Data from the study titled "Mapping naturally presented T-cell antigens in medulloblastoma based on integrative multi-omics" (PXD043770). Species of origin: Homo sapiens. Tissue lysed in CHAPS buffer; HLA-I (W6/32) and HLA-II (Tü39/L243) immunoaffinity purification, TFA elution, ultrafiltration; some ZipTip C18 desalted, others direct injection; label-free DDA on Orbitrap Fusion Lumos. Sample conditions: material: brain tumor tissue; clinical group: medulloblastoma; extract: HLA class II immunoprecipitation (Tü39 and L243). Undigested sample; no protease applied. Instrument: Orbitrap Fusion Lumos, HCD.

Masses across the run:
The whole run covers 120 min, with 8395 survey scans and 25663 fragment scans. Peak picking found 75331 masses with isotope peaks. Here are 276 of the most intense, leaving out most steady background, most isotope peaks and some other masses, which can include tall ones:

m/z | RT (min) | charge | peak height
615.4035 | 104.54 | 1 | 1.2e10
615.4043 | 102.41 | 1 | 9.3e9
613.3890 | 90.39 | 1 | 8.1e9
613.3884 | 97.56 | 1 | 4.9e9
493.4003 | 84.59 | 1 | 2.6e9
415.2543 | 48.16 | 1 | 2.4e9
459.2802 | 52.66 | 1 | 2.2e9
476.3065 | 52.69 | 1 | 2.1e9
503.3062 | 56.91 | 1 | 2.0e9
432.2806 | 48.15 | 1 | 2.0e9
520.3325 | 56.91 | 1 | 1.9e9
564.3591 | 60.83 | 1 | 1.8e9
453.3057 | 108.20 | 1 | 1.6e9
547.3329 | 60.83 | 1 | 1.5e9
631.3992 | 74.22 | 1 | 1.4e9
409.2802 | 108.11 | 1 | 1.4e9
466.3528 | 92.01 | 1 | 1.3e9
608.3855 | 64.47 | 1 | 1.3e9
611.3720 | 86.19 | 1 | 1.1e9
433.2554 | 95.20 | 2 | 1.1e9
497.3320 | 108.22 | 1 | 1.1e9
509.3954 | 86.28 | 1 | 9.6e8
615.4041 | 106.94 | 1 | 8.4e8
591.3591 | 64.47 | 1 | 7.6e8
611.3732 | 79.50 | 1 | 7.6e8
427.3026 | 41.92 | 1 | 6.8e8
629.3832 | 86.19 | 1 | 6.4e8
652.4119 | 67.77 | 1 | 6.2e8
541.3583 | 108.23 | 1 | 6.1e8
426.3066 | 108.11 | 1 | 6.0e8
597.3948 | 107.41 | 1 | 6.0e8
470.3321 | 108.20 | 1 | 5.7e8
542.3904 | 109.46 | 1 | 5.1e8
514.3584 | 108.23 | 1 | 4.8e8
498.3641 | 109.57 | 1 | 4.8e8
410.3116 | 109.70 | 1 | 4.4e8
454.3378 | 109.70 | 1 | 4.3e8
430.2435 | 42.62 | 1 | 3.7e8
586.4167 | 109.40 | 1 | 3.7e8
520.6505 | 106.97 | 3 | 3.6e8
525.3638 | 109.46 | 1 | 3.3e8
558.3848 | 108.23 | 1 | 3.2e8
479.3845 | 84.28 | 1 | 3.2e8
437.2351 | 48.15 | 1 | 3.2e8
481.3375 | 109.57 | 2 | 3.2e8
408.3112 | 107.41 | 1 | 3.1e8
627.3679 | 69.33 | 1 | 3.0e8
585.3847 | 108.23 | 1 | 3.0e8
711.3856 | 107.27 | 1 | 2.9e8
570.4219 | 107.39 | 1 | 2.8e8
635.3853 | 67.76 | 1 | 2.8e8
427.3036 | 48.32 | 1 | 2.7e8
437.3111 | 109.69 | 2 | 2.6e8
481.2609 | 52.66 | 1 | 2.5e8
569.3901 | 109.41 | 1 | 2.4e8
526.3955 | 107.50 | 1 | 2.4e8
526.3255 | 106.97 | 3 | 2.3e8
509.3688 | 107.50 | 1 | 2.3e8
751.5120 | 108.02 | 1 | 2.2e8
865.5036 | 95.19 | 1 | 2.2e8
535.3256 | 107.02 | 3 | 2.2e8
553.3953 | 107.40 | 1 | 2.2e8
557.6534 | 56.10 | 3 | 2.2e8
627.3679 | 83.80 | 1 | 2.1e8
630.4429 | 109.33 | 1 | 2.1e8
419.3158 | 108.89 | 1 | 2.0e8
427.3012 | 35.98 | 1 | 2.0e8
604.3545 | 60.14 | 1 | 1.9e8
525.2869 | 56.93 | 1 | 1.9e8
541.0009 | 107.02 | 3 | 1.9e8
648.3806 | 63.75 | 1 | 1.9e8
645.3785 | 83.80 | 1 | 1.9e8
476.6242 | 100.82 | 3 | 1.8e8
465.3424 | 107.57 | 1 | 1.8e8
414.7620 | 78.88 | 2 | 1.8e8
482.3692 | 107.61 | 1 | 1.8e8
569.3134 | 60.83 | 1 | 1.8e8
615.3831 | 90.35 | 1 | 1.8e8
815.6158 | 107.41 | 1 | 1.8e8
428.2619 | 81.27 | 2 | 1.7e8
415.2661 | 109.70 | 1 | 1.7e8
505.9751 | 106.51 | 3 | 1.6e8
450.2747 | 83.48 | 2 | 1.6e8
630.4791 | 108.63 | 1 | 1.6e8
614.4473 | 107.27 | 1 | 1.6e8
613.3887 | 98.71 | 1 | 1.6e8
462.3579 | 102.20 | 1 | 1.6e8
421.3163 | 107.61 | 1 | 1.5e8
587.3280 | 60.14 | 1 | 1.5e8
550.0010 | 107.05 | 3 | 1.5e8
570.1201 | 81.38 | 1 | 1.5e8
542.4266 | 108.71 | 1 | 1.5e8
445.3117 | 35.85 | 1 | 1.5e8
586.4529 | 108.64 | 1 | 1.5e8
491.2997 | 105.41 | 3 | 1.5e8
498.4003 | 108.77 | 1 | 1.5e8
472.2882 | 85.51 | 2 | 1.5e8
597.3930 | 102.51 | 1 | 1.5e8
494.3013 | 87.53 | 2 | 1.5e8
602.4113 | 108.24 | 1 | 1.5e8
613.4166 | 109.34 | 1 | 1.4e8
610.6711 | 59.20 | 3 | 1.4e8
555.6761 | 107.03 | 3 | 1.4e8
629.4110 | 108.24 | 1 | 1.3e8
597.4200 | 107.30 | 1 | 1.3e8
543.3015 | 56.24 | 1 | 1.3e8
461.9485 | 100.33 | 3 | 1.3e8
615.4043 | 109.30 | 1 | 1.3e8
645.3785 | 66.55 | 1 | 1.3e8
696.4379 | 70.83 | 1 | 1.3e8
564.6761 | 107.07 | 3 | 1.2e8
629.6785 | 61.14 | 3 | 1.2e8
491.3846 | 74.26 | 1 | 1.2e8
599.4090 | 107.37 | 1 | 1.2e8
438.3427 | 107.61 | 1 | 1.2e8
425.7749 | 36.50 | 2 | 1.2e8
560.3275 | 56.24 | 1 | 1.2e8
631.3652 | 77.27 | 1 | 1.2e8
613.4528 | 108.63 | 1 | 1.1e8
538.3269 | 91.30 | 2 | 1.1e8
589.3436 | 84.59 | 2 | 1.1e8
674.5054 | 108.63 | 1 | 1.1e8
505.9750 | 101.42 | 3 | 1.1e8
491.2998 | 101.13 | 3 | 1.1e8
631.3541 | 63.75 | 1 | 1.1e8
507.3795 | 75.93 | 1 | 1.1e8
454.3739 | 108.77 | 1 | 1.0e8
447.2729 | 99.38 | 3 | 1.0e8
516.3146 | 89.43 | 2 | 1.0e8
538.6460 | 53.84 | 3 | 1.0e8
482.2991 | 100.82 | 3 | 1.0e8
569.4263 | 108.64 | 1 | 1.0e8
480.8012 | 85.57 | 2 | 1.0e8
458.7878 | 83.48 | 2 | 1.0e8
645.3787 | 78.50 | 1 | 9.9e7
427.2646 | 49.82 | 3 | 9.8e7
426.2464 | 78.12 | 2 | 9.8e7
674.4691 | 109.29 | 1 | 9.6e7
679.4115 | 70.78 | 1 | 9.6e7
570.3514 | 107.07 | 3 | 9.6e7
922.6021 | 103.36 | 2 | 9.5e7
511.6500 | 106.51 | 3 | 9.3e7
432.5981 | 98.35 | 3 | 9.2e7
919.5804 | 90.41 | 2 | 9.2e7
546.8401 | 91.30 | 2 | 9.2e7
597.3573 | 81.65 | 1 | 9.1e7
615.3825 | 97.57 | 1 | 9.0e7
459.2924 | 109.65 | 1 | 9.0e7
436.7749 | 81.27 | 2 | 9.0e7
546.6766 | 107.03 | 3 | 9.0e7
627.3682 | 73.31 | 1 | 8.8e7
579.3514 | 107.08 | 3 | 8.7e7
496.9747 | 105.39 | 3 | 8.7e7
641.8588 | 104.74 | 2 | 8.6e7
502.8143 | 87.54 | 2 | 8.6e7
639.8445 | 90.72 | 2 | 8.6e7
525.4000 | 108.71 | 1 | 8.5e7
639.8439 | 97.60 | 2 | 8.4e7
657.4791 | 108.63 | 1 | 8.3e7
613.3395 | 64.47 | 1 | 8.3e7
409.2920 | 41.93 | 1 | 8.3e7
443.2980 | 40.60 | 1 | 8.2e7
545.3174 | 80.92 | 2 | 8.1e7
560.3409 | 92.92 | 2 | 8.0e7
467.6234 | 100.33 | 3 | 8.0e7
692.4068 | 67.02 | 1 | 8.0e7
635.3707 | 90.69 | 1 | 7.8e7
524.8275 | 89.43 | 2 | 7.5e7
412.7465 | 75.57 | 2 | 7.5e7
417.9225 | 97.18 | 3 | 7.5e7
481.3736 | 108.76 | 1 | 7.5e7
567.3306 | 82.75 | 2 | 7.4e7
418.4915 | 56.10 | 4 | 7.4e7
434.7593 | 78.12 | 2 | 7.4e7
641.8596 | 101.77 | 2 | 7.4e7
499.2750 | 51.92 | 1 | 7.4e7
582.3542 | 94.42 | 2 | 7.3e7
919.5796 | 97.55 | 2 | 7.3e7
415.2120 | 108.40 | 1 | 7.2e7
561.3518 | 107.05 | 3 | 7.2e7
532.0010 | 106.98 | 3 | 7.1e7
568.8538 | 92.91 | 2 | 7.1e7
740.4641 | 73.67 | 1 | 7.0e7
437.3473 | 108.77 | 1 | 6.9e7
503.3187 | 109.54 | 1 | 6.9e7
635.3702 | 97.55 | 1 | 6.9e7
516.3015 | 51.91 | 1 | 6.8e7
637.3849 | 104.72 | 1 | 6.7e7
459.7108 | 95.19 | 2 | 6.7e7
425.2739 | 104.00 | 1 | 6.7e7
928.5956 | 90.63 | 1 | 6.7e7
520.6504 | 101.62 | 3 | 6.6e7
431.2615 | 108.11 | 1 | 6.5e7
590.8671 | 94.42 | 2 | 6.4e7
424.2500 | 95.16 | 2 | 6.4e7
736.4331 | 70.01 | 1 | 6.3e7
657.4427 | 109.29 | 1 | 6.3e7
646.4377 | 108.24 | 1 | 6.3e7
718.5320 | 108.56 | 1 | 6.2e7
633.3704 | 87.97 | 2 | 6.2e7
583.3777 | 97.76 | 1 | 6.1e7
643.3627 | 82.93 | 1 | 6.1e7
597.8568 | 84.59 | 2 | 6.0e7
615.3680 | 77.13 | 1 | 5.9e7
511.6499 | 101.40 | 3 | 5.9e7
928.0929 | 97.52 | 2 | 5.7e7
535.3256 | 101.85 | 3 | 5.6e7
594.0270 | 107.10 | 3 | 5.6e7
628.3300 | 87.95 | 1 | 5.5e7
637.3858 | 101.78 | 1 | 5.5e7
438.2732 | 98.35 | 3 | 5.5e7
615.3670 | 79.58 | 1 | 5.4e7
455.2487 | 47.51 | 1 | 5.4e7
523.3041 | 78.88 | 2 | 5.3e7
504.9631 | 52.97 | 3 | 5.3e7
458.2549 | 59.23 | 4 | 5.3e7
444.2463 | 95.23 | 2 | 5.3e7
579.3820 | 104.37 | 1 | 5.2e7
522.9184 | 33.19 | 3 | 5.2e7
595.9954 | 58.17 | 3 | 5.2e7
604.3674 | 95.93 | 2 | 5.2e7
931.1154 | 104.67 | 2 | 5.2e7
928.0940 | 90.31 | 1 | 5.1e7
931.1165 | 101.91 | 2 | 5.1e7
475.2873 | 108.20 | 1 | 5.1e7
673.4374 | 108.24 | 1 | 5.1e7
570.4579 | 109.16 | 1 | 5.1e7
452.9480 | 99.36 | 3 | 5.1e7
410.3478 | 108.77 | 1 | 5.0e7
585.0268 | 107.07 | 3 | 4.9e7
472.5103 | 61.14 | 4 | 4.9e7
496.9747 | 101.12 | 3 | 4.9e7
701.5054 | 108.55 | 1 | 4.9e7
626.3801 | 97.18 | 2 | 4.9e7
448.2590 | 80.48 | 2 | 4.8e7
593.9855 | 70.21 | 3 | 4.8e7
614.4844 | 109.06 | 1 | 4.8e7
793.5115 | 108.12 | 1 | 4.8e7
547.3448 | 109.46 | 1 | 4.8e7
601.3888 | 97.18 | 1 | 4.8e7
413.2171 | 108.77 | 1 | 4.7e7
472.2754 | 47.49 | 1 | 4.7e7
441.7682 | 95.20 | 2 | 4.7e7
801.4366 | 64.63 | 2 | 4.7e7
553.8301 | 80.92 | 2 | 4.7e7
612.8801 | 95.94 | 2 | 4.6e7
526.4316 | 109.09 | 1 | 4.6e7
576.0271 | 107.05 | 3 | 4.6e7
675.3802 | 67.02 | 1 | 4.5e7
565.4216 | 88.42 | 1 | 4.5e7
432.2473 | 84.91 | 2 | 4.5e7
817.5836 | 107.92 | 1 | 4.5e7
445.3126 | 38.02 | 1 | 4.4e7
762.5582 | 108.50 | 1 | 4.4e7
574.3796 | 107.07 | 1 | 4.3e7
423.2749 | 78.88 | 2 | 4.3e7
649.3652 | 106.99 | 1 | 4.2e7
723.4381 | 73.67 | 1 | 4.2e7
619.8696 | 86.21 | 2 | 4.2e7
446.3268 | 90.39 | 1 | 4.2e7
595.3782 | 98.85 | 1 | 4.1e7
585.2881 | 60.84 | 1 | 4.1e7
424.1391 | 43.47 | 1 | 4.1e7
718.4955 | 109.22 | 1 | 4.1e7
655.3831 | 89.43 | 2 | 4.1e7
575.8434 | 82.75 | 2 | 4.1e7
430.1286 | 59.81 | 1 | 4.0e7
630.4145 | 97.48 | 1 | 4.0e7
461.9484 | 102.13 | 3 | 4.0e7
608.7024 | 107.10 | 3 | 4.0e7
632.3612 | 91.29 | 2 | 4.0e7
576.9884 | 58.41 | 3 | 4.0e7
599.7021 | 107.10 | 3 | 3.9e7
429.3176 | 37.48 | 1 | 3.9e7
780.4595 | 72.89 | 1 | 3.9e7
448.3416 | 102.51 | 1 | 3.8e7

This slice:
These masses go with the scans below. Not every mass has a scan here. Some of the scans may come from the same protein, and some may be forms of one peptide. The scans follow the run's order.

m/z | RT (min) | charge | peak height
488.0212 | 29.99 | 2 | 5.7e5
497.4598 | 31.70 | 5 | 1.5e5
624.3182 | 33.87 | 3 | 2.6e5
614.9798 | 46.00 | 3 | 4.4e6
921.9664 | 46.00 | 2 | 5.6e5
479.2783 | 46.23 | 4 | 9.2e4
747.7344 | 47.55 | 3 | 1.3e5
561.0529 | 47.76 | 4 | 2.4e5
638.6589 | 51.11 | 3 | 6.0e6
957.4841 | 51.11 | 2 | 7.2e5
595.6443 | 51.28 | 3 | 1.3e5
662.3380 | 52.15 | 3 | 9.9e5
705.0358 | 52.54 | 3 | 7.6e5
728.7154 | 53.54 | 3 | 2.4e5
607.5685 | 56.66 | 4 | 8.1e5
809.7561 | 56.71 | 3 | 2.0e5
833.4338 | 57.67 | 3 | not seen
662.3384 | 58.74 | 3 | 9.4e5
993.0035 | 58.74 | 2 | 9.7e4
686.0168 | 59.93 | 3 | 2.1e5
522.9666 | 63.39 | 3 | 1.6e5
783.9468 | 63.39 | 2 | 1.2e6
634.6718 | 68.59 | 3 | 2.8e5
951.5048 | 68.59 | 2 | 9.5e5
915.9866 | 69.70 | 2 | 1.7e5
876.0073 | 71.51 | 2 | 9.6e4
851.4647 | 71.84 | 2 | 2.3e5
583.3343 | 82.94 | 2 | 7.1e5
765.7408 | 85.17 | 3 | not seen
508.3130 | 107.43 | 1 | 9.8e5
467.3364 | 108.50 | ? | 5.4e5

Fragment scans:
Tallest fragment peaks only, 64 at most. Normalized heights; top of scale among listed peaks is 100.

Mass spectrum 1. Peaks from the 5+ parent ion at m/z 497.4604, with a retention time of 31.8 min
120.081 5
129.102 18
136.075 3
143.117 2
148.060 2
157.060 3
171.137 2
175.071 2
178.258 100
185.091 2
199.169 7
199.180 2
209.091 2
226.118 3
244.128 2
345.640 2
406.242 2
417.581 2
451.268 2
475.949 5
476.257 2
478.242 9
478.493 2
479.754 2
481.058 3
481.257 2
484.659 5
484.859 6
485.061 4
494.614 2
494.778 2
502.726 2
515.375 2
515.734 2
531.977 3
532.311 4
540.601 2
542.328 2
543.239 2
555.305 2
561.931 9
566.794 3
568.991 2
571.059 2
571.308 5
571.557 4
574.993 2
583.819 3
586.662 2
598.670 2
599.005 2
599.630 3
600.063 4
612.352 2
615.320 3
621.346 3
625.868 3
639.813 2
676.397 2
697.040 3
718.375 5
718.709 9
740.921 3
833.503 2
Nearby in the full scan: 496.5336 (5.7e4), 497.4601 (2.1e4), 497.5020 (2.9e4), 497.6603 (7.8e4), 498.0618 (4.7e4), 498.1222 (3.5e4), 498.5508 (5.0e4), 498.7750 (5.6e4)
Annotated peaks: 148.060 y1; 833.503 y7; 612.352 y10++; 676.397 y11++; 451.268 y11+++; 740.921 y12++; 531.977 y13+++; 574.993 y14+++; 598.670 y15+++; 718.375 y18+++; 543.239 b5; 345.640 b6++; 175.071 a2; 484.659 parent-CH4SO^5; 120.081 imm. F; 484.859 parent-CH4SO^5 iso1; 485.061 parent-CH4SO^5 iso2; 532.311 y13+++ iso1; 599.005 y15+++ iso1; 718.709 y18+++ iso1
Interpretation: SDKPDM(ox)AEIEKFDKSKLKKTE
Chance of being right: 0.90
Competing matches: none
Protein: Thymosin beta-4 (TMSB4X, P62328)

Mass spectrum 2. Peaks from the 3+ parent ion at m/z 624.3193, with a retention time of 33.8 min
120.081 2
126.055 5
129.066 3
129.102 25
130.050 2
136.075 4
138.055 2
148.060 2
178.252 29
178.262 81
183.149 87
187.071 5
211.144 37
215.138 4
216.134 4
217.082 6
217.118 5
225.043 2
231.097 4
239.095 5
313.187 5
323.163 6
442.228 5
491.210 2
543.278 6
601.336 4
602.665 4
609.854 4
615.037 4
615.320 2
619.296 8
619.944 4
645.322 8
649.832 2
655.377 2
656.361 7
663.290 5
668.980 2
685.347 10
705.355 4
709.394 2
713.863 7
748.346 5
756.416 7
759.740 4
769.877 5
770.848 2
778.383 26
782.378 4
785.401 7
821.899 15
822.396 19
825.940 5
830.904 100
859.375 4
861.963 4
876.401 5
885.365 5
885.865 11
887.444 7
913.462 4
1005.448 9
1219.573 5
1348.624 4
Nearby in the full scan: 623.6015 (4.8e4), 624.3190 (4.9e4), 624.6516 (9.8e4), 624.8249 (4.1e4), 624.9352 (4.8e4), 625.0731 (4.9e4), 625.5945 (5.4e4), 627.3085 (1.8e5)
Annotated peaks: 491.210 y5; 619.296 y6; 748.346 y7; 876.401 y8; 1005.448 y9; 1219.573 y11; 1348.624 y12; 782.378 y14++; 830.904 y15++; 887.444 y16++; 211.144 b2; 217.082 y2-H2O; 859.375 y8-NH3; 821.899 y15-H2O++; 822.396 y15-NH3++; 183.149 a2; 129.066 internal-AG; 187.071 internal-GE; 215.138 internal-TI; 216.134 internal-SK; 231.097 internal-ET; 313.187 internal-PSK; 442.228 internal-PSKE; 543.278 internal-PSKET; 656.361 internal-PSKETI
Interpretation: PLPSKETIEQEKQAGES
Chance of being right: 0.99
Competing matches: none
Protein: Thymosin beta-4 (TMSB4X, P62328)

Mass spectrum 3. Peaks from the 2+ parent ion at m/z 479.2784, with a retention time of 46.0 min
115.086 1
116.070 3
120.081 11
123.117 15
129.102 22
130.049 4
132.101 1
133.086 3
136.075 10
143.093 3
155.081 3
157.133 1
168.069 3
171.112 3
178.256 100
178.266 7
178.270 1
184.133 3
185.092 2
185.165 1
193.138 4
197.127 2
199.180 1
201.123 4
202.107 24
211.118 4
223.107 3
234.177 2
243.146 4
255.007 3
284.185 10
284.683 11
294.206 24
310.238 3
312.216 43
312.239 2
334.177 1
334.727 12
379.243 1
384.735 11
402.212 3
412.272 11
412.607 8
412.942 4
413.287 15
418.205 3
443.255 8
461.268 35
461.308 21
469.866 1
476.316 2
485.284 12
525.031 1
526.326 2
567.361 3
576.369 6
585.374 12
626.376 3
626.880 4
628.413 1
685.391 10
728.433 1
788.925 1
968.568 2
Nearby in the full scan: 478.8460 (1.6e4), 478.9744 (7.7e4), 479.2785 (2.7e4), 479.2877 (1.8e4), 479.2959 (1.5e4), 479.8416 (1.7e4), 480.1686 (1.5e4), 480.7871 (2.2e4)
Annotated peaks: 685.391 y9; 443.255 b5
Interpretation: KGSVAAGLAGAG-(amid)
Chance of being right: 0.25
Competing matches: none
Protein: Voltage-dependent calcium channel gamma-8 subunit (CACNG8, Q8WXS5), if the peptide is right

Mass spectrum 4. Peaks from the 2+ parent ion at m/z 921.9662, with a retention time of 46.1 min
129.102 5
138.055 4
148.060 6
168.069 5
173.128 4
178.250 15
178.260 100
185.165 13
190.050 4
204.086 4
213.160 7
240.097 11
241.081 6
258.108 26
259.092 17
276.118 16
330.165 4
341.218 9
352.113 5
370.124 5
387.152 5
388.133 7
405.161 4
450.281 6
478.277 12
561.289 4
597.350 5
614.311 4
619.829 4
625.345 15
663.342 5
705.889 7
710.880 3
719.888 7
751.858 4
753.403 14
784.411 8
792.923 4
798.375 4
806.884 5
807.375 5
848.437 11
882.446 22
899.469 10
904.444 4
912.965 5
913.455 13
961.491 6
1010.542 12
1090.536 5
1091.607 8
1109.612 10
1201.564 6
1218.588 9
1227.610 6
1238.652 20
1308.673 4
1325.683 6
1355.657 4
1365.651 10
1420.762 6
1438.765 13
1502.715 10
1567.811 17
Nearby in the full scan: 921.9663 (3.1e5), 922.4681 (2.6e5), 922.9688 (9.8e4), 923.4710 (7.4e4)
Annotated peaks: 148.060 y1; 276.118 y2; 405.161 y3; 961.491 y8; 1090.536 y9; 1218.588 y10; 1365.651 y11; 1502.715 y12; 751.858 y12++; 213.160 b2; 341.218 b3; 478.277 b4; 625.345 b5; 753.403 b6; 882.446 b7; 1010.542 b8; 1109.612 b9; 1238.652 b10; 619.829 b10++; 1325.683 b11; 663.342 b11++; 1438.765 b12; 719.888 b12++; 1567.811 b13; 784.411 b13++; 848.437 b14++; 258.108 y2-H2O; 259.092 y2-NH3; 387.152 y3-H2O; 388.133 y3-NH3; 1201.564 y10-NH3; 806.884 y13-H2O++; 807.375 y13-NH3++; 1091.607 b9-H2O; 1420.762 b12-H2O; 710.880 b12-H2O++; 185.165 a2; 450.281 a4; 597.350 a5; 912.965 parent-H2O++; 913.455 parent-NH3++; 330.165 internal-ESL
Interpretation: VIQHFQEKVESLEQE
Chance of being right: 0.99
Competing matches: none
Protein: Amyloid-beta precursor protein (APP, P05067)

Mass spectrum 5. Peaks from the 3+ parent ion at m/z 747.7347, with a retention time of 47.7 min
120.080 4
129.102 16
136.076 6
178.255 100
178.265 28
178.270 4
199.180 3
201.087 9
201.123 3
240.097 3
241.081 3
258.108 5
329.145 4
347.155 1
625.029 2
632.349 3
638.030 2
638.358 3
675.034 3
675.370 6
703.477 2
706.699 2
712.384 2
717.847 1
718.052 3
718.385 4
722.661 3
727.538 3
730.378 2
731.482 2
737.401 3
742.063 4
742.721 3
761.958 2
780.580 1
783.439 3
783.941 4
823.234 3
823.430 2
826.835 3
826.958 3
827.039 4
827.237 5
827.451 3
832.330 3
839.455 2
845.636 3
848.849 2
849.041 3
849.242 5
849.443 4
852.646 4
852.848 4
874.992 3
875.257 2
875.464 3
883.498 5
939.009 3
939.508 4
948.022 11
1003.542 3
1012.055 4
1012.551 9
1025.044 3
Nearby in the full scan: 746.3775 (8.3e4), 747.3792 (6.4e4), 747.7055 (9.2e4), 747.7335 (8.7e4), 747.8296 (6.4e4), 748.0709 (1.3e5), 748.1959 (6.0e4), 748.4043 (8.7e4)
Annotated peaks: 347.155 y3; 129.102 b2++; 783.439 b13++; 826.958 b14++; 883.498 b15++; 948.022 b16++; 1012.055 b17++; 201.087 y2-H2O; 329.145 y3-H2O; 874.992 b15-NH3++; 939.009 b16-H2O++; 939.508 b16-NH3++; 1003.542 b17-NH3++; 742.063 parent-NH3+++; 120.080 imm. F; 783.941 b13++ iso1; 1012.551 b17++ iso1
Interpretation: KKAVIQHFQEKVESLEQEA
Chance of being right: 0.90
Competing matches: none
Protein: Amyloid-beta precursor protein (APP, P05067)

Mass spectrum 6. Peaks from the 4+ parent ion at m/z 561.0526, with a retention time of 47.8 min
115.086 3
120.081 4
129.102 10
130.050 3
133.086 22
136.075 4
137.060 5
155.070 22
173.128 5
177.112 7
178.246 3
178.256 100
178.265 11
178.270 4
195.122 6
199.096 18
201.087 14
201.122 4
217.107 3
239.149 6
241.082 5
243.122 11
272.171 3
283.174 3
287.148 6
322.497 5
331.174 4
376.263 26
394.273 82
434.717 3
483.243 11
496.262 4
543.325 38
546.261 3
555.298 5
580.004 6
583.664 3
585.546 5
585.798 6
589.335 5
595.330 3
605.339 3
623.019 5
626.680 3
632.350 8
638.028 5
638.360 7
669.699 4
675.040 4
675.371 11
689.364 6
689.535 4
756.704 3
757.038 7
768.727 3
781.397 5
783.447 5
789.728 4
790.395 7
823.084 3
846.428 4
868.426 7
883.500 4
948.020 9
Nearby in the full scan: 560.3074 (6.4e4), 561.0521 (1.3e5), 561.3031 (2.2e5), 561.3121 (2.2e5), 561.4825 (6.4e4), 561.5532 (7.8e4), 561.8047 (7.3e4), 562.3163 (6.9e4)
The same neutral mass as scan 5, in a different charge state and at about the same time. Recurring here: scan 5's b2++, b13++, b15++ and b16++.
Annotated peaks: 129.102 b2++; 605.339 b10++; 783.447 b13++; 883.500 b15++; 589.335 b15+++; 948.020 b16++; 632.350 b16+++; 675.040 b17+++; 201.087 y2-H2O; 120.081 imm. F
Interpretation: KKAVIQHFQEKVESLEQEA
Chance of being right: 0.90
Competing matches: none
Protein: Amyloid-beta precursor protein (APP, P05067)

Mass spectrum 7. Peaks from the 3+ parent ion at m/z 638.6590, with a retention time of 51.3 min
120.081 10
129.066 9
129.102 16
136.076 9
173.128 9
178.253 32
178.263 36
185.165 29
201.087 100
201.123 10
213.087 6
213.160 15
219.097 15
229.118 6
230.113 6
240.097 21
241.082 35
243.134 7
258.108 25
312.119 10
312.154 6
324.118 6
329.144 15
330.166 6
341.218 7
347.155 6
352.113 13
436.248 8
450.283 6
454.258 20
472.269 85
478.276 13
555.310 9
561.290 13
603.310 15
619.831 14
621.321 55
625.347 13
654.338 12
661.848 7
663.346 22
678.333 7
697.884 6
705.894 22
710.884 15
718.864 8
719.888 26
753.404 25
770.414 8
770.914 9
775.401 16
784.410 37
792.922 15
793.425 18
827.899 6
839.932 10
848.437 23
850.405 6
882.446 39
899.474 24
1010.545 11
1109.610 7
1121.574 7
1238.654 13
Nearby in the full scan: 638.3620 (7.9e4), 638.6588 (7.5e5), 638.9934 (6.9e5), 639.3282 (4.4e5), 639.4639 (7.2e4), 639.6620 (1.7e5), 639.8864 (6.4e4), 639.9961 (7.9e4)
Against scan 4, the neutral mass is about 71.04 Da heavier. The peaks in common include that scan's b8, b9, b10, b10++, b11++, b12++, b13++ and b14++. Shifted by that mass: scan 4's y1 to 219.097 (y2 here), y2 to 347.155 (y3 here).
Annotated peaks: 219.097 y2; 347.155 y3; 213.160 b2; 341.218 b3; 478.276 b4; 625.347 b5; 753.404 b6; 882.446 b7; 1010.545 b8; 1109.610 b9; 555.310 b9++; 1238.654 b10; 619.831 b10++; 663.346 b11++; 719.888 b12++; 784.410 b13++; 848.437 b14++; 201.087 y2-H2O; 329.144 y3-H2O; 654.338 b11-H2O++; 710.884 b12-H2O++; 775.401 b13-H2O++; 839.932 b14-NH3++; 185.165 a2; 450.283 a4; 173.128 internal-SL-CO; 201.123 internal-SL; 229.118 internal-VE; 230.113 internal-QE-CO; 240.097 internal-QE-H2O; 243.134 internal-LE; 258.108 internal-QE; 312.154 internal-ESL-H2O; 330.166 internal-ESL; 120.081 imm. F
Interpretation: VIQHFQEKVESLEQEA
Chance of being right: 0.99
Competing matches: none
Protein: Amyloid-beta precursor protein (APP, P05067)

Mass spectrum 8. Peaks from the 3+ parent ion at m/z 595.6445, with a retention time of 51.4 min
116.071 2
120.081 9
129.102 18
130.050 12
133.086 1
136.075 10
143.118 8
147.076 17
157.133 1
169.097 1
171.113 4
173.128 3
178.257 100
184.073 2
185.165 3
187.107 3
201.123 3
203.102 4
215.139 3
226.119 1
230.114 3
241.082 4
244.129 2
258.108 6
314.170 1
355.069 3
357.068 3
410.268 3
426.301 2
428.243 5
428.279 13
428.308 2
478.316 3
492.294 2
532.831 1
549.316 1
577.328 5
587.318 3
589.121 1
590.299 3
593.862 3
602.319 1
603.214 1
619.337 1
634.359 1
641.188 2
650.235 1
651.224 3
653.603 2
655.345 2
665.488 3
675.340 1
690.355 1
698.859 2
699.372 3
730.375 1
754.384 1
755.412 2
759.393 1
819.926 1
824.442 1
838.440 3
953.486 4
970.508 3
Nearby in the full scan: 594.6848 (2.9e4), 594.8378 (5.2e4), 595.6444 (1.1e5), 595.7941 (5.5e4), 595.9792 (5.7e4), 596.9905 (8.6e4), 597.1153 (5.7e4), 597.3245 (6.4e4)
Annotated peaks: 147.076 y1; 171.113 b2; 549.316 b5; 824.442 b7; 953.486 b8; 655.345 b11++; 698.859 b12++; 755.412 b13++; 819.926 b14++; 130.050 y1-NH3; 258.108 y2-H2O; 690.355 b12-NH3++; 143.118 a2; 120.081 imm. F
Interpretation: AVIQHFQEKVESLEQ
Chance of being right: 0.99
Competing matches: none
Protein: Amyloid-beta precursor protein (APP, P05067)

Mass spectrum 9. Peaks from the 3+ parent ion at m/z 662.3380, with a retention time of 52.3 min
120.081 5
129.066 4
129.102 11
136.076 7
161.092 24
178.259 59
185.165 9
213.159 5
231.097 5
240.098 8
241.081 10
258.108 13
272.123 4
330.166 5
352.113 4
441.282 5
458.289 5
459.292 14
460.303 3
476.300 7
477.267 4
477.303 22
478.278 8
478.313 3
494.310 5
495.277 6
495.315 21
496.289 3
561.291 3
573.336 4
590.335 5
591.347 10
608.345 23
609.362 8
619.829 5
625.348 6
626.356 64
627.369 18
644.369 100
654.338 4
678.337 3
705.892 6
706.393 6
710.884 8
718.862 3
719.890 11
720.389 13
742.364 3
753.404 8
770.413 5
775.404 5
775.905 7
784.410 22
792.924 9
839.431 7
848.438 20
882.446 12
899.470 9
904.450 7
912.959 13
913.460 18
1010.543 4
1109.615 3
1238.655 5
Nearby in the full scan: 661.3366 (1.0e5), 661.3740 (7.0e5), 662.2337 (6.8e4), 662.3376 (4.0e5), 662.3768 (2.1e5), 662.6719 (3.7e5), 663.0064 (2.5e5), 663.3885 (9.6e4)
Against scan 7, the neutral mass is about 71.04 Da heavier. The peaks in common include that scan's b7, b8, b9, b10, b10++, b12++, b13++ and b14++.
Annotated peaks: 161.092 y2; 213.159 b2; 478.278 b4; 625.348 b5; 753.404 b6; 882.446 b7; 1010.543 b8; 1109.615 b9; 1238.655 b10; 619.829 b10++; 719.890 b12++; 784.410 b13++; 848.438 b14++; 912.959 b15++; 272.123 y3-H2O; 654.338 b11-H2O++; 710.884 b12-H2O++; 775.404 b13-H2O++; 839.431 b14-H2O++; 904.450 b15-NH3++; 185.165 a2; 330.166 internal-ESL; 120.081 imm. F; 720.389 b12++ iso1; 775.905 b13-H2O++ iso1; 913.460 b15++ iso1
Interpretation: VIQHFQEKVESLEQEAA
Chance of being right: 0.99
Competing matches: none
Protein: Amyloid-beta precursor protein (APP, P05067)

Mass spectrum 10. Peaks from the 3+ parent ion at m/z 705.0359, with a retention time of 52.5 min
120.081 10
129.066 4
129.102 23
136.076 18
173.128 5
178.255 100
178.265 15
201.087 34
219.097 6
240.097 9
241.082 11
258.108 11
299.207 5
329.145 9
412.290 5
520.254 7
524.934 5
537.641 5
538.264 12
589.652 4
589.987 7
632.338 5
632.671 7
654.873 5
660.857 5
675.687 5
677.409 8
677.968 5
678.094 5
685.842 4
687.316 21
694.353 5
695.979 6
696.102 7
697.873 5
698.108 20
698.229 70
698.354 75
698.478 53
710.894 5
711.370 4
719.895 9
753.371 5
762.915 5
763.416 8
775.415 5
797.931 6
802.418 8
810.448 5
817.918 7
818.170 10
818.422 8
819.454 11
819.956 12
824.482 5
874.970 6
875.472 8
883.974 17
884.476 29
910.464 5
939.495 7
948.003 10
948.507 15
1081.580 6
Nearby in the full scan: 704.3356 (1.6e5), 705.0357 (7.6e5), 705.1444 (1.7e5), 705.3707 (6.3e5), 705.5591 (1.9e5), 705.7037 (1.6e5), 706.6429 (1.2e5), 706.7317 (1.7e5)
Against scan 5, the neutral mass is about 128.10 Da lighter. Moved by the same mass, divided by the ion's charge: that scan's b14++ to 762.915 (b13++ here), b15++ to 819.454 (b14++ here), b16++ to 883.974 (b15++ here), b17++ to 948.003 (b16++ here).
Annotated peaks: 219.097 y2; 299.207 b3; 412.290 b4; 677.409 b6; 824.482 b7; 1081.580 b9; 654.873 b11++; 762.915 b13++; 819.454 b14++; 883.974 b15++; 948.003 b16++; 201.087 y2-H2O; 329.145 y3-H2O; 810.448 b14-H2O++; 874.970 b15-H2O++; 939.495 b16-NH3++; 120.081 imm. F; 763.416 b13++ iso1; 819.956 b14++ iso1; 875.472 b15-H2O++ iso1; 884.476 b15++ iso1; 948.507 b16++ iso1
Interpretation: KAVIQHFQEKVESLEQEA
Chance of being right: 0.99
Competing matches: none
Protein: Amyloid-beta precursor protein (APP, P05067)

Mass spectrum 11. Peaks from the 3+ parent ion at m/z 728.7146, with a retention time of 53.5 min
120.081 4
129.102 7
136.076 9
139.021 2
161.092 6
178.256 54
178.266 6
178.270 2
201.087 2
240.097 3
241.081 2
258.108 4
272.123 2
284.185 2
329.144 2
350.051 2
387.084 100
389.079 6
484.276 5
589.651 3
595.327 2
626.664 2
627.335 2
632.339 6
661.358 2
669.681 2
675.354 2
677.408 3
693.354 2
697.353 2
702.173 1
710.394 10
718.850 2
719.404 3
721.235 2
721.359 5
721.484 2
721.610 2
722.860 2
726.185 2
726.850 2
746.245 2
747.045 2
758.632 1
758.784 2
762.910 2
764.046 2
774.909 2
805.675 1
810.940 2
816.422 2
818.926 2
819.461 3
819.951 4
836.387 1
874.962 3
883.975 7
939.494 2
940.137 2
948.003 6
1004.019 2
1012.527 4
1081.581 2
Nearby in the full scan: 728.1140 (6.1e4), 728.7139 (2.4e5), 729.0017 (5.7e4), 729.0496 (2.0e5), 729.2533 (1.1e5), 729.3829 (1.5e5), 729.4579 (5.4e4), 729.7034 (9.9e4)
Compared with scan 10, the neutral mass is about 71.04 Da heavier. Recurring here: scan 10's b6, b9, b13++, b14++, b15++ and b16++.
Annotated peaks: 161.092 y2; 677.408 b6; 1081.581 b9; 719.404 b12++; 762.910 b13++; 819.461 b14++; 883.975 b15++; 948.003 b16++; 1012.527 b17++; 272.123 y3-H2O; 710.394 b12-H2O++; 810.940 b14-NH3++; 874.962 b15-H2O++; 939.494 b16-NH3++; 1004.019 b17-NH3++; 120.081 imm. F
Interpretation: KAVIQHFQEKVESLEQEAA
Chance of being right: 0.90
Competing matches: none
Protein: Amyloid-beta precursor protein (APP, P05067)

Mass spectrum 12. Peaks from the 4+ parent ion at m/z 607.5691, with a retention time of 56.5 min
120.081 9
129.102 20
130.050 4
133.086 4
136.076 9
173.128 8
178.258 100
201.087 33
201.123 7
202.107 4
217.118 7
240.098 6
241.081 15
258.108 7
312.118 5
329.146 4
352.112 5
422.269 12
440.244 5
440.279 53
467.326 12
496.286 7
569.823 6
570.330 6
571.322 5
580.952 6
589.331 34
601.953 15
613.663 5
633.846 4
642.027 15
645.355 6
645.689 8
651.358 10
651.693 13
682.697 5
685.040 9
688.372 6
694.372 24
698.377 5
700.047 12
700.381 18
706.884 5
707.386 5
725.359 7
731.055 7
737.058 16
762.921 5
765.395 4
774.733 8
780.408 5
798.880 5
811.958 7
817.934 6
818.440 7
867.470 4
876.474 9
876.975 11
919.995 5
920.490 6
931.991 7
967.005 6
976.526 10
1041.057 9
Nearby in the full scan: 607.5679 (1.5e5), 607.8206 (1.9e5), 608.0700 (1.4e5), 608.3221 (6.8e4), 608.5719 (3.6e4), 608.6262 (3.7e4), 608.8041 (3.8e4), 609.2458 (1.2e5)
Relative to scan 5, the neutral mass is about 186.07 Da heavier. Moved by the same mass, divided by the ion's charge: that scan's b13++ to 876.474 (b15++ here), b14++ to 919.995 (b16++ here), b15++ to 976.526 (b17++ here), b16++ to 1041.057 (b18++ here).
Annotated peaks: 496.286 b9++; 569.823 b10++; 633.846 b11++; 698.377 b12++; 811.958 b14++; 876.474 b15++; 919.995 b16++; 613.663 b16+++; 976.526 b17++; 651.358 b17+++; 1041.057 b18++; 694.372 b18+++; 737.058 b19+++; 201.087 y2-H2O; 329.146 y3-H2O; 867.470 b15-H2O++; 120.081 imm. F; 570.330 b10++ iso1; 651.693 b17+++ iso1; 876.975 b15++ iso1; 920.490 b16++ iso1
Interpretation: ADKKAVIQHFQEKVESLEQEA
Chance of being right: 0.99
Competing matches: none
Protein: Amyloid-beta precursor protein (APP, P05067)

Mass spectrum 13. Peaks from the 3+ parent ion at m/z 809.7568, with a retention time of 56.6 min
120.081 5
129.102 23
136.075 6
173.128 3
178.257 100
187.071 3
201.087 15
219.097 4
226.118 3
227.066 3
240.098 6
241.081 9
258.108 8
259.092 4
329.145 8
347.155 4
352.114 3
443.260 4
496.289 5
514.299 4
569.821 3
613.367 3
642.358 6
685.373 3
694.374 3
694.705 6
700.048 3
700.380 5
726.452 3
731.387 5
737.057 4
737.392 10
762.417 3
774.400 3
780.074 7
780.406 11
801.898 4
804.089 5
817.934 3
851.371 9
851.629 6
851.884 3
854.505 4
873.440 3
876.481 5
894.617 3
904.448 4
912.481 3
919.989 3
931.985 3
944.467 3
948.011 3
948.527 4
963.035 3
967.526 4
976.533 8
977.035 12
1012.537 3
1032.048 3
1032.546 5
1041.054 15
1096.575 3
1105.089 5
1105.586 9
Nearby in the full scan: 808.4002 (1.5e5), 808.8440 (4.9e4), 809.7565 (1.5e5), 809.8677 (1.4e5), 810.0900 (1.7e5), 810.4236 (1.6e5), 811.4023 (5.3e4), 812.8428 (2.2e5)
Same neutral mass as scan 12, at another charge and at about the same time. Recurring here: that scan's b9++, b10++, b15++, b16++, b17++ and b18++.
Annotated peaks: 219.097 y2; 347.155 y3; 187.071 b2; 443.260 b4; 514.299 b5; 613.367 b6; 726.452 b7; 854.505 b8; 496.289 b9++; 569.821 b10++; 762.417 b13++; 876.481 b15++; 919.989 b16++; 976.533 b17++; 1041.054 b18++; 1105.089 b19++; 201.087 y2-H2O; 329.145 y3-H2O; 967.526 b17-H2O++; 1032.048 b18-H2O++; 1032.546 b18-NH3++; 1096.575 b19-NH3++; 120.081 imm. F; 977.035 b17++ iso1; 1105.586 b19++ iso1
Interpretation: ADKKAVIQHFQEKVESLEQEA
Chance of being right: 0.99
Competing matches: none
Protein: Amyloid-beta precursor protein (APP, P05067)

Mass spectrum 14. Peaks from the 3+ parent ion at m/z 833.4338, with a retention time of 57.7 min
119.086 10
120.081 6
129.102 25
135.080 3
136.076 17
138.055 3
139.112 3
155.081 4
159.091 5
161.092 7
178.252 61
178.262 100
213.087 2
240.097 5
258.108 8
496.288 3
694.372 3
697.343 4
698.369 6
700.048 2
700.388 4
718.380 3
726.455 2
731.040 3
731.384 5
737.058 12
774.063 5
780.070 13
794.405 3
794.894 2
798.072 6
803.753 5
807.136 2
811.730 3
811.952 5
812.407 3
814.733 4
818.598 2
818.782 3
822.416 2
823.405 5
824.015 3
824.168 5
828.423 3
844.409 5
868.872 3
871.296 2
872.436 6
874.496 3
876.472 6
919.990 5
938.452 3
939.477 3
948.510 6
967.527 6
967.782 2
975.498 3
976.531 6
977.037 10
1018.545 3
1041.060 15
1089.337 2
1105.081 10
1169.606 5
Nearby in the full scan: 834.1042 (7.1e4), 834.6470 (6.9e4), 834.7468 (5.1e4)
Compared with scan 13, the neutral mass is about 71.03 Da heavier. Shared peaks include scan 13's b7, b9++, b15++, b16++, b17++, b18++ and b19++.
Annotated peaks: 161.092 y2; 726.455 b7; 496.288 b9++; 698.369 b12++; 811.952 b14++; 876.472 b15++; 919.990 b16++; 976.531 b17++; 1041.060 b18++; 1105.081 b19++; 1169.606 b20++; 967.527 b17-H2O++; 120.081 imm. F; 977.037 b17++ iso1
Interpretation: ADKKAVIQHFQEKVESLEQEAA
Chance of being right: 0.90
Competing matches: none
Protein: Amyloid-beta precursor protein (APP, P05067)

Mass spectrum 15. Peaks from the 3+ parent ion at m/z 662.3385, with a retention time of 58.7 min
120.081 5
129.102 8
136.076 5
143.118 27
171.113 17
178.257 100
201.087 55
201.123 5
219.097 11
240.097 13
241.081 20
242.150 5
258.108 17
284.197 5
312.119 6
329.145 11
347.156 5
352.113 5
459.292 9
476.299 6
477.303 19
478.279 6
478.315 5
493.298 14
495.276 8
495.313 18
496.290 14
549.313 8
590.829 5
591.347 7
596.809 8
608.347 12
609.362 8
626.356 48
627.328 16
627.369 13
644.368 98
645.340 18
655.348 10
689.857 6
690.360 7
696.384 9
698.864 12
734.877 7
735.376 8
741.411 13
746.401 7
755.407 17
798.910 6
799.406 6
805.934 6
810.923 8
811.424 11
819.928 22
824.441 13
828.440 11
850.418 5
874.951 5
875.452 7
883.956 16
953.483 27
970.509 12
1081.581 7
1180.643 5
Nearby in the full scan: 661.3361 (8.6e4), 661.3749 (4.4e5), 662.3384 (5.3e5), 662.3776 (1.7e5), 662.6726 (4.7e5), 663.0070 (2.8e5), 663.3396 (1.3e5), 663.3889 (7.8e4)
Against scan 7, this peptide measures about 71.04 Da heavier. The peaks in common include scan 7's y2 and y3. Shifted by that mass: that scan's b2 to 284.197 (b3 here), b4 to 549.313 (b5 here), b5 to 696.384 (b6 here), b6 to 824.441 (b7 here), b7 to 953.483 (b8 here).
Annotated peaks: 219.097 y2; 347.156 y3; 171.113 b2; 284.197 b3; 549.313 b5; 696.384 b6; 824.441 b7; 953.483 b8; 1081.581 b9; 1180.643 b10; 590.829 b10++; 655.348 b11++; 698.864 b12++; 755.407 b13++; 819.928 b14++; 883.956 b15++; 201.087 y2-H2O; 329.145 y3-H2O; 689.857 b12-H2O++; 746.401 b13-H2O++; 810.923 b14-H2O++; 874.951 b15-H2O++; 875.452 b15-NH3++; 143.118 a2; 478.279 internal-VIQH; 120.081 imm. F; 690.360 b12-H2O++ iso1; 811.424 b14-H2O++ iso1
Interpretation: AVIQHFQEKVESLEQEA
Chance of being right: 0.99
Competing matches: none
Protein: Amyloid-beta precursor protein (APP, P05067)

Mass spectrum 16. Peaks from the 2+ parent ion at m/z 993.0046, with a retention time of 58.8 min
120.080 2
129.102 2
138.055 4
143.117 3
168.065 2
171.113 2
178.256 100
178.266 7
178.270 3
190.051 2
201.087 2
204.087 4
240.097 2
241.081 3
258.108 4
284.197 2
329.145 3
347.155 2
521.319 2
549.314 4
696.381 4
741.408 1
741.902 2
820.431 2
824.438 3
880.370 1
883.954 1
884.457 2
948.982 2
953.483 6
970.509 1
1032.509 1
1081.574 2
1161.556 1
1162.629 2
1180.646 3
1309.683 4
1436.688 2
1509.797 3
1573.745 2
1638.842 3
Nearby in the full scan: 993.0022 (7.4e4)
Same neutral mass as scan 15, at another charge and at about the same time. Shared peaks include scan 15's b5, b6, b7, b8, b9, b10, b15++ and y3.
Annotated peaks: 347.155 y3; 1032.509 y9; 1161.556 y10; 1436.688 y12; 1573.745 y13; 171.113 b2; 284.197 b3; 549.314 b5; 696.381 b6; 824.438 b7; 953.483 b8; 1081.574 b9; 1180.646 b10; 1309.683 b11; 1509.797 b13; 1638.842 b14; 883.954 b15++; 201.087 y2-H2O; 329.145 y3-H2O; 1162.629 b10-H2O; 143.117 a2; 521.319 a5; 120.080 imm. F
Interpretation: AVIQHFQEKVESLEQEA
Chance of being right: 0.99
Competing matches: none
Protein: Amyloid-beta precursor protein (APP, P05067)

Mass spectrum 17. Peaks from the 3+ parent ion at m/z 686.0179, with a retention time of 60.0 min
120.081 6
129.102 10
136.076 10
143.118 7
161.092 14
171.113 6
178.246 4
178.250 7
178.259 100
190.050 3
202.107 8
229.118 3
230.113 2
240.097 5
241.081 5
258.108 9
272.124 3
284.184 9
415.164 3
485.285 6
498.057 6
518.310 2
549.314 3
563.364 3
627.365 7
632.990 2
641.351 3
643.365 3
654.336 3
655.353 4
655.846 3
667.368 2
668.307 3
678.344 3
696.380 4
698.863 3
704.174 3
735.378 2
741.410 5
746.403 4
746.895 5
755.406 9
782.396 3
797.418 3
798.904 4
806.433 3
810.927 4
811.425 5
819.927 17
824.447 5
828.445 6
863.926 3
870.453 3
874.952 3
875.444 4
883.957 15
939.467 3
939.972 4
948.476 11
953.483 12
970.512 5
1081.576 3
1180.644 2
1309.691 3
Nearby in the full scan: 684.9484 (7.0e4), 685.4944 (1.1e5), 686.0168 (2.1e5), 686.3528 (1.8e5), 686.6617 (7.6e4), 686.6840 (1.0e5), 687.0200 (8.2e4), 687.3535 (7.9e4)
Compared with scan 16, the neutral mass is about 71.04 Da heavier. The peaks in common include scan 16's b5, b6, b7, b8, b9, b10, b11 and b15++.
Annotated peaks: 161.092 y2; 171.113 b2; 549.314 b5; 696.380 b6; 824.447 b7; 953.483 b8; 1081.576 b9; 1180.644 b10; 1309.691 b11; 655.353 b11++; 698.863 b12++; 755.406 b13++; 819.927 b14++; 883.957 b15++; 948.476 b16++; 272.124 y3-H2O; 806.433 b7-H2O; 746.403 b13-H2O++; 746.895 b13-NH3++; 810.927 b14-H2O++; 874.952 b15-H2O++; 875.444 b15-NH3++; 939.467 b16-H2O++; 939.972 b16-NH3++; 143.118 a2; 120.081 imm. F; 811.425 b14-H2O++ iso1
Interpretation: AVIQHFQEKVESLEQEAA
Chance of being right: 0.99
Competing matches: none
Protein: Amyloid-beta precursor protein (APP, P05067)

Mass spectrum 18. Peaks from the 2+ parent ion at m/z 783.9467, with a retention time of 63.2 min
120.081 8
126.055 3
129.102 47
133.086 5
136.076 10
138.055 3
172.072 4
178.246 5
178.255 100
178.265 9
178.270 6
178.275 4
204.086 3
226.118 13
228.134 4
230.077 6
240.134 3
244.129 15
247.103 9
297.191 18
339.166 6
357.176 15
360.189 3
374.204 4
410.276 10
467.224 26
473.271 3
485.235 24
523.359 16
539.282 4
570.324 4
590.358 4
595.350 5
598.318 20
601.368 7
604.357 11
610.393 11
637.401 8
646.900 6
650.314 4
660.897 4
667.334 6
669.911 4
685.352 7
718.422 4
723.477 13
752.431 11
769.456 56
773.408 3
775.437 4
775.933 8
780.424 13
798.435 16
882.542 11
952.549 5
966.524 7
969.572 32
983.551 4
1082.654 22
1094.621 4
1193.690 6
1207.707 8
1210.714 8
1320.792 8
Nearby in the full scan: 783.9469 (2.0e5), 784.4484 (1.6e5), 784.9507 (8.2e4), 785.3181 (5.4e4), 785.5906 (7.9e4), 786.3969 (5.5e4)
Annotated peaks: 247.103 y3; 360.189 y4; 473.271 y5; 601.368 y6; 769.456 y8; 882.542 y9; 969.572 y10; 1082.654 y11; 1210.714 y12; 669.911 y13++; 357.176 b3; 485.235 b4; 598.318 b5; 685.352 b6; 798.435 b7; 966.524 b9; 1094.621 b10; 1207.707 b11; 604.357 b11++; 1320.792 b12; 660.897 b12++; 230.077 y3-NH3; 752.431 y8-NH3; 952.549 y10-NH3; 1193.690 y12-NH3; 718.422 y14-H2O++; 339.166 b3-H2O; 467.224 b4-H2O; 780.424 b7-H2O; 595.350 b11-H2O++; 570.324 a5; 775.437 parent-NH3++; 172.072 internal-NG; 228.134 internal-IN; 244.129 internal-DK; 297.191 internal-PAK; 410.276 internal-LPAK; 523.359 internal-PAKLI; 637.401 internal-PAKLIN; 775.933 parent-NH3++ iso1
Interpretation: (ac)-ADKQISLPAKLINGG
Chance of being right: 0.99
Competing matches: none
Protein: Mitochondrial glutamate carrier 1 (SLC25A22, Q9H936)

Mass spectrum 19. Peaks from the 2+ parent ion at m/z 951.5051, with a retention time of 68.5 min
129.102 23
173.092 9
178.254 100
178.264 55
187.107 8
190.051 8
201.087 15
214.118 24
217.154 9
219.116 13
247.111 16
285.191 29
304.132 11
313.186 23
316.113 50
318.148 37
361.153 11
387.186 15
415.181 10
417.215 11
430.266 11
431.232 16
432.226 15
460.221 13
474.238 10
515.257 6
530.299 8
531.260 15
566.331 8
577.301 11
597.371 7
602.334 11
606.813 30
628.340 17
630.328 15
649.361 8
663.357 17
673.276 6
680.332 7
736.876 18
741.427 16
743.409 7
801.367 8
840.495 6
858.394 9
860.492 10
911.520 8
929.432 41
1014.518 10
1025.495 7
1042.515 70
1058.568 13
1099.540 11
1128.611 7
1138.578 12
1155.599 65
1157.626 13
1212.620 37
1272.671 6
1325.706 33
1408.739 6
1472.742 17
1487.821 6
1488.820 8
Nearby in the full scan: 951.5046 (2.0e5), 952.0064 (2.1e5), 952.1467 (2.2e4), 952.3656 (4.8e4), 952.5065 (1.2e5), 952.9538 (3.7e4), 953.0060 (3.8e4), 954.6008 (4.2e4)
Annotated peaks: 217.154 y2; 430.266 y5; 577.301 y6; 860.492 y9; 1487.821 y16; 201.087 b2; 316.113 b3; 415.181 b4; 673.276 b7; 801.367 b8; 858.394 b9; 929.432 b10; 1042.515 b11; 1155.599 b12; 1212.620 b13; 606.813 b13++; 1325.706 b14; 663.357 b14++; 1472.742 b15; 736.876 b15++; 313.186 y4-H2O; 1025.495 b11-NH3; 1138.578 b12-NH3; 1408.739 b15-CH4SO; 173.092 a2; 387.186 a4; 1014.518 a11; 214.118 internal-VGG; 219.116 internal-M(ox)V-CO; 247.111 internal-M(ox)V; 304.132 internal-M(ox)VG; 318.148 internal-GLM(ox); 361.153 internal-M(ox)VGG; 417.215 internal-GLM(ox)V; 431.232 internal-IGLM(ox); 1488.820 y16 iso1
Interpretation: AEDVGSNKGAIIGLM(ox)VGGVV
Chance of being right: 0.99
Competing matches: none
Protein: Amyloid-beta precursor protein (APP, P05067)

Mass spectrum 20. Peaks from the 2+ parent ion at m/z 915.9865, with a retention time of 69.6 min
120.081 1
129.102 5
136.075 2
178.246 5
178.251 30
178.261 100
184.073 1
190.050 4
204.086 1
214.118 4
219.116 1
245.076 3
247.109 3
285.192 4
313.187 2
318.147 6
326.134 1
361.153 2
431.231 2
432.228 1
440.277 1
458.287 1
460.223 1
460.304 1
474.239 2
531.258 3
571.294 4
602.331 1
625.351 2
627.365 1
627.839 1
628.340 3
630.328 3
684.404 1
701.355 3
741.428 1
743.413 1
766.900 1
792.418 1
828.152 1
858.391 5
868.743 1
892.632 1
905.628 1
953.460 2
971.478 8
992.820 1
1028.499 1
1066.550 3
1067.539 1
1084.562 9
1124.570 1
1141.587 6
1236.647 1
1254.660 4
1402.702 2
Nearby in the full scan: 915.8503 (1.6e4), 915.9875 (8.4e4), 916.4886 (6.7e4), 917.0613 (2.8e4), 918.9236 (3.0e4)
Against scan 19, this peptide measures about 71.04 Da lighter. Moved by the same mass: scan 19's b3 to 245.076 (b2 here), b10 to 858.391 (b9 here), b11 to 971.478 (b10 here), b12 to 1084.562 (b11 here), b13 to 1141.587 (b12 here).
Annotated peaks: 245.076 b2; 858.391 b9; 971.478 b10; 1084.562 b11; 1141.587 b12; 571.294 b12++; 1254.660 b13; 627.839 b13++; 701.355 b14++; 313.187 y4-H2O; 326.134 b3-H2O; 953.460 b10-H2O; 1066.550 b11-H2O; 1067.539 b11-NH3; 1124.570 b12-NH3; 1236.647 b13-H2O
Interpretation: EDVGSNKGAIIGLM(ox)VGGVV
Chance of being right: 0.90
Competing matches: none
Protein: Amyloid-beta precursor protein (APP, P05067)

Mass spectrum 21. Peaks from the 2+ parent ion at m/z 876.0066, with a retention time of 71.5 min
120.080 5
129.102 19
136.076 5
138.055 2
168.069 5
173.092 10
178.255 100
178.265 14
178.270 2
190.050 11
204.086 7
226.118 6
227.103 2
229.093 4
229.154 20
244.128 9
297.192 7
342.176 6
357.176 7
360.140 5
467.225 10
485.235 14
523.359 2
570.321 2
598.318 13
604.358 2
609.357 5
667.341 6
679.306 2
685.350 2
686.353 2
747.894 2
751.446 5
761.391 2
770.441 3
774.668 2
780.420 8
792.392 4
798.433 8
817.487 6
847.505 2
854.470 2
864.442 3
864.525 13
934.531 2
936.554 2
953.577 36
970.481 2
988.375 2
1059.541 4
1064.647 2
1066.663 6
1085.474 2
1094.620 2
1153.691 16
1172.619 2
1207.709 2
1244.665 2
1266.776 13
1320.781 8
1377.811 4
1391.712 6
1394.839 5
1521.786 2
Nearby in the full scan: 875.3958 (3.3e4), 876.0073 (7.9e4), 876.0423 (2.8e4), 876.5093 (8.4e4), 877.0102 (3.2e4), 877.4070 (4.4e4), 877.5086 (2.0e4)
Compared with scan 18, this peptide measures about 184.12 Da heavier. Shared peaks include scan 18's b4, b5, b6, b7, b10, b11, b11++ and b12. Moved by the same mass: that scan's y8 to 953.577 (y10 here), y9 to 1066.663 (y11 here), y10 to 1153.691 (y12 here), y11 to 1266.776 (y13 here), y12 to 1394.839 (y14 here).
Annotated peaks: 953.577 y10; 1066.663 y11; 1153.691 y12; 1266.776 y13; 1394.839 y14; 357.176 b3; 485.235 b4; 598.318 b5; 685.350 b6; 798.433 b7; 1094.620 b10; 1207.709 b11; 604.358 b11++; 1320.781 b12; 936.554 y10-NH3; 1377.811 y14-NH3; 467.225 b4-H2O; 667.341 b6-H2O; 780.420 b7-H2O; 570.321 a5; 770.441 a7; 229.093 internal-NGG; 297.192 internal-PAK; 342.176 internal-INGG; 523.359 internal-PAKLI
Interpretation: (ac)-ADKQISLPAKLINGGIA
Chance of being right: 0.99
Competing matches: none
Protein: Mitochondrial glutamate carrier 1 (SLC25A22, Q9H936)

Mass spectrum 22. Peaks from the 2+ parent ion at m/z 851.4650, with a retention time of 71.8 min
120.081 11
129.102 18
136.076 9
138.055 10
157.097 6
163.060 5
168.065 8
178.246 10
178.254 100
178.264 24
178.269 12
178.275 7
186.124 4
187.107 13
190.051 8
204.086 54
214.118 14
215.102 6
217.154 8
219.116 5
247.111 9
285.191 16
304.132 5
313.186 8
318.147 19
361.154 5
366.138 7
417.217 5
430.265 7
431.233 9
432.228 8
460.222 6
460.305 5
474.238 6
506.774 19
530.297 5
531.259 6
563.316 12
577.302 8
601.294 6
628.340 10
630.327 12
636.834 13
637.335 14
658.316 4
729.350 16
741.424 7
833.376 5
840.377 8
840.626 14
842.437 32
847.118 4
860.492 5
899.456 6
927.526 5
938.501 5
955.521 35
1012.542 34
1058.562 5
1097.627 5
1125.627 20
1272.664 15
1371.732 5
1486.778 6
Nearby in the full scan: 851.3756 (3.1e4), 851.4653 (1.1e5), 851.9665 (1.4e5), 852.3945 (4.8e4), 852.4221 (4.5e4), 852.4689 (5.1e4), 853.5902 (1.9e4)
Against scan 20, the neutral mass is about 129.04 Da lighter. Moved by the same mass, divided by the ion's charge: scan 20's b9 to 729.350 (b8 here), b10 to 842.437 (b9 here), b11 to 955.521 (b10 here), b12 to 1012.542 (b11 here), b12++ to 506.774 (b11++ here).
Annotated peaks: 217.154 y2; 430.265 y5; 577.302 y6; 860.492 y9; 215.102 b2; 601.294 b6; 658.316 b7; 729.350 b8; 842.437 b9; 955.521 b10; 1012.542 b11; 506.774 b11++; 1125.627 b12; 563.316 b12++; 1272.664 b13; 636.834 b13++; 1371.732 b14; 313.186 y4-H2O; 938.501 b10-NH3; 187.107 a2; 927.526 a10; 1097.627 a12; 214.118 internal-VGG; 304.132 internal-M(ox)VG; 318.147 internal-GLM(ox); 361.154 internal-M(ox)VGG; 417.217 internal-GLM(ox)V; 431.233 internal-IGLM(ox); 637.335 b13++ iso1
Interpretation: DVGSNKGAIIGLM(ox)VGGVV
Chance of being right: 0.99
Competing matches: none
Protein: Amyloid-beta precursor protein (APP, P05067)

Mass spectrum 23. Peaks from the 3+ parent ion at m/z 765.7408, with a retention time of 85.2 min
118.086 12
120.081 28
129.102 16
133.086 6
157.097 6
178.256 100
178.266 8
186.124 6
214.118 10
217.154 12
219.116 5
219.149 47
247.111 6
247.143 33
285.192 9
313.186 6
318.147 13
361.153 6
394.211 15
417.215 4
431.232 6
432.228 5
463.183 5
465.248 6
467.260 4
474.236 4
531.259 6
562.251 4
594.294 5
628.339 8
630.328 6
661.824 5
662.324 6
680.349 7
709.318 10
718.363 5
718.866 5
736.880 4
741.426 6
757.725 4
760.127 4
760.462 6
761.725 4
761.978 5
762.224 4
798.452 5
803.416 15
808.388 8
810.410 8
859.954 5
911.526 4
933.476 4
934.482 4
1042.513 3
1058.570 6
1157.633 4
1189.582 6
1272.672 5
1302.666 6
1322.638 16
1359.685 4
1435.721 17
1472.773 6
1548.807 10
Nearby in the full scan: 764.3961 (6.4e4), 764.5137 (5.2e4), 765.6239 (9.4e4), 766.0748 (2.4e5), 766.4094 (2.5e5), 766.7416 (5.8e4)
Against scan 19, this peptide measures about 393.20 Da heavier. Recurring here: scan 19's y2. Shifted by that mass: scan 19's b2 to 594.294 (b5 here), b3 to 709.318 (b6 here), b4 to 808.388 (b7 here), b10 to 1322.638 (b13 here), b11 to 1435.721 (b14 here).
Annotated peaks: 118.086 y1; 217.154 y2; 247.143 b2; 394.211 b3; 465.248 b4; 594.294 b5; 709.318 b6; 808.388 b7; 1322.638 b13; 661.824 b13++; 1435.721 b14; 718.363 b14++; 1548.807 b15; 803.416 b16++; 859.954 b17++; 933.476 b18++; 313.186 y4-H2O; 219.149 a2; 129.102 internal-VG-CO; 157.097 internal-VG; 186.124 internal-KG; 214.118 internal-VGG; 219.116 internal-M(ox)V-CO; 247.111 internal-M(ox)V; 318.147 internal-GLM(ox); 361.153 internal-M(ox)VGG; 417.215 internal-GLM(ox)V; 431.232 internal-IGLM(ox); 463.183 internal-FAED; 120.081 imm. F; 662.324 b13++ iso1; 718.866 b14++ iso1
Interpretation: VFFAEDVGSNKGAIIGLM(ox)VGGVV
Chance of being right: 0.99
Competing matches: none
Protein: Amyloid-beta precursor protein (APP, P05067)

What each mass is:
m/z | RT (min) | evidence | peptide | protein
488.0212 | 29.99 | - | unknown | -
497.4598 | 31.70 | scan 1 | SDKPDM(ox)AEIEKFDKSKLKKTE | TMSB4X
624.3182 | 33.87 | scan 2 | PLPSKETIEQEKQAGES | TMSB4X
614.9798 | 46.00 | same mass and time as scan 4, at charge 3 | VIQHFQEKVESLEQE | APP
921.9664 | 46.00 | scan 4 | VIQHFQEKVESLEQE | APP
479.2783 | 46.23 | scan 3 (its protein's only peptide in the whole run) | KGSVAAGLAGAG-(amid) (only a guess) | CACNG8, if the peptide is right (rests on one peptide)
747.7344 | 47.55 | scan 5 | KKAVIQHFQEKVESLEQEA | APP
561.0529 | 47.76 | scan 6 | KKAVIQHFQEKVESLEQEA | APP
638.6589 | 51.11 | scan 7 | VIQHFQEKVESLEQEA | APP
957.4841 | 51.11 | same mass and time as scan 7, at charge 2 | VIQHFQEKVESLEQEA | APP
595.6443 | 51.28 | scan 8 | AVIQHFQEKVESLEQ | APP
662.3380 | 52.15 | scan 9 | VIQHFQEKVESLEQEAA | APP
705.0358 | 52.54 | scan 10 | KAVIQHFQEKVESLEQEA | APP
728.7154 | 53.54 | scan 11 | KAVIQHFQEKVESLEQEAA | APP
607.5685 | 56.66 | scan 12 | ADKKAVIQHFQEKVESLEQEA | APP
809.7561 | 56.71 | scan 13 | ADKKAVIQHFQEKVESLEQEA | APP
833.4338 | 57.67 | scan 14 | ADKKAVIQHFQEKVESLEQEAA | APP
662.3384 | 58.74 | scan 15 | AVIQHFQEKVESLEQEA | APP
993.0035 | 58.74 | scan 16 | AVIQHFQEKVESLEQEA | APP
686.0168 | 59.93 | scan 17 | AVIQHFQEKVESLEQEAA | APP
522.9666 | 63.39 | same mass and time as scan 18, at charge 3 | (ac)-ADKQISLPAKLINGG | SLC25A22
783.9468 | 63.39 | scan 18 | (ac)-ADKQISLPAKLINGG | SLC25A22
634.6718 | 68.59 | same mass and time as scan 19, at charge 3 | AEDVGSNKGAIIGLM(ox)VGGVV | APP
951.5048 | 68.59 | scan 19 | AEDVGSNKGAIIGLM(ox)VGGVV | APP
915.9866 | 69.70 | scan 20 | EDVGSNKGAIIGLM(ox)VGGVV | APP
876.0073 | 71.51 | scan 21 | (ac)-ADKQISLPAKLINGGIA | SLC25A22
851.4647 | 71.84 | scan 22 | DVGSNKGAIIGLM(ox)VGGVV | APP
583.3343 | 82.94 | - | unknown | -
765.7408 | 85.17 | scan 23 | VFFAEDVGSNKGAIIGLM(ox)VGGVV | APP
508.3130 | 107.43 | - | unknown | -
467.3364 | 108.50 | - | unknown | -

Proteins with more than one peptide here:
- Scans 1 and 2: 2 peptides of Thymosin beta-4 (TMSB4X, P62328). These scans cover residues 2-22 and 28-44 of its 44 residues.
- Scans 4, 5, 6, 7, 8, 9, 10, 11, 12, 13, 14, 15, 16, 17, 19, 20, 22 and 23: 15 peptides of Amyloid-beta precursor protein (APP, P05067). These scans cover residues 426-447 and 689-711 of its 770 residues.
- Scans 18 and 21: 2 peptides of Mitochondrial glutamate carrier 1 (SLC25A22, Q9H936). These scans cover residues 2-18 of its 323 residues.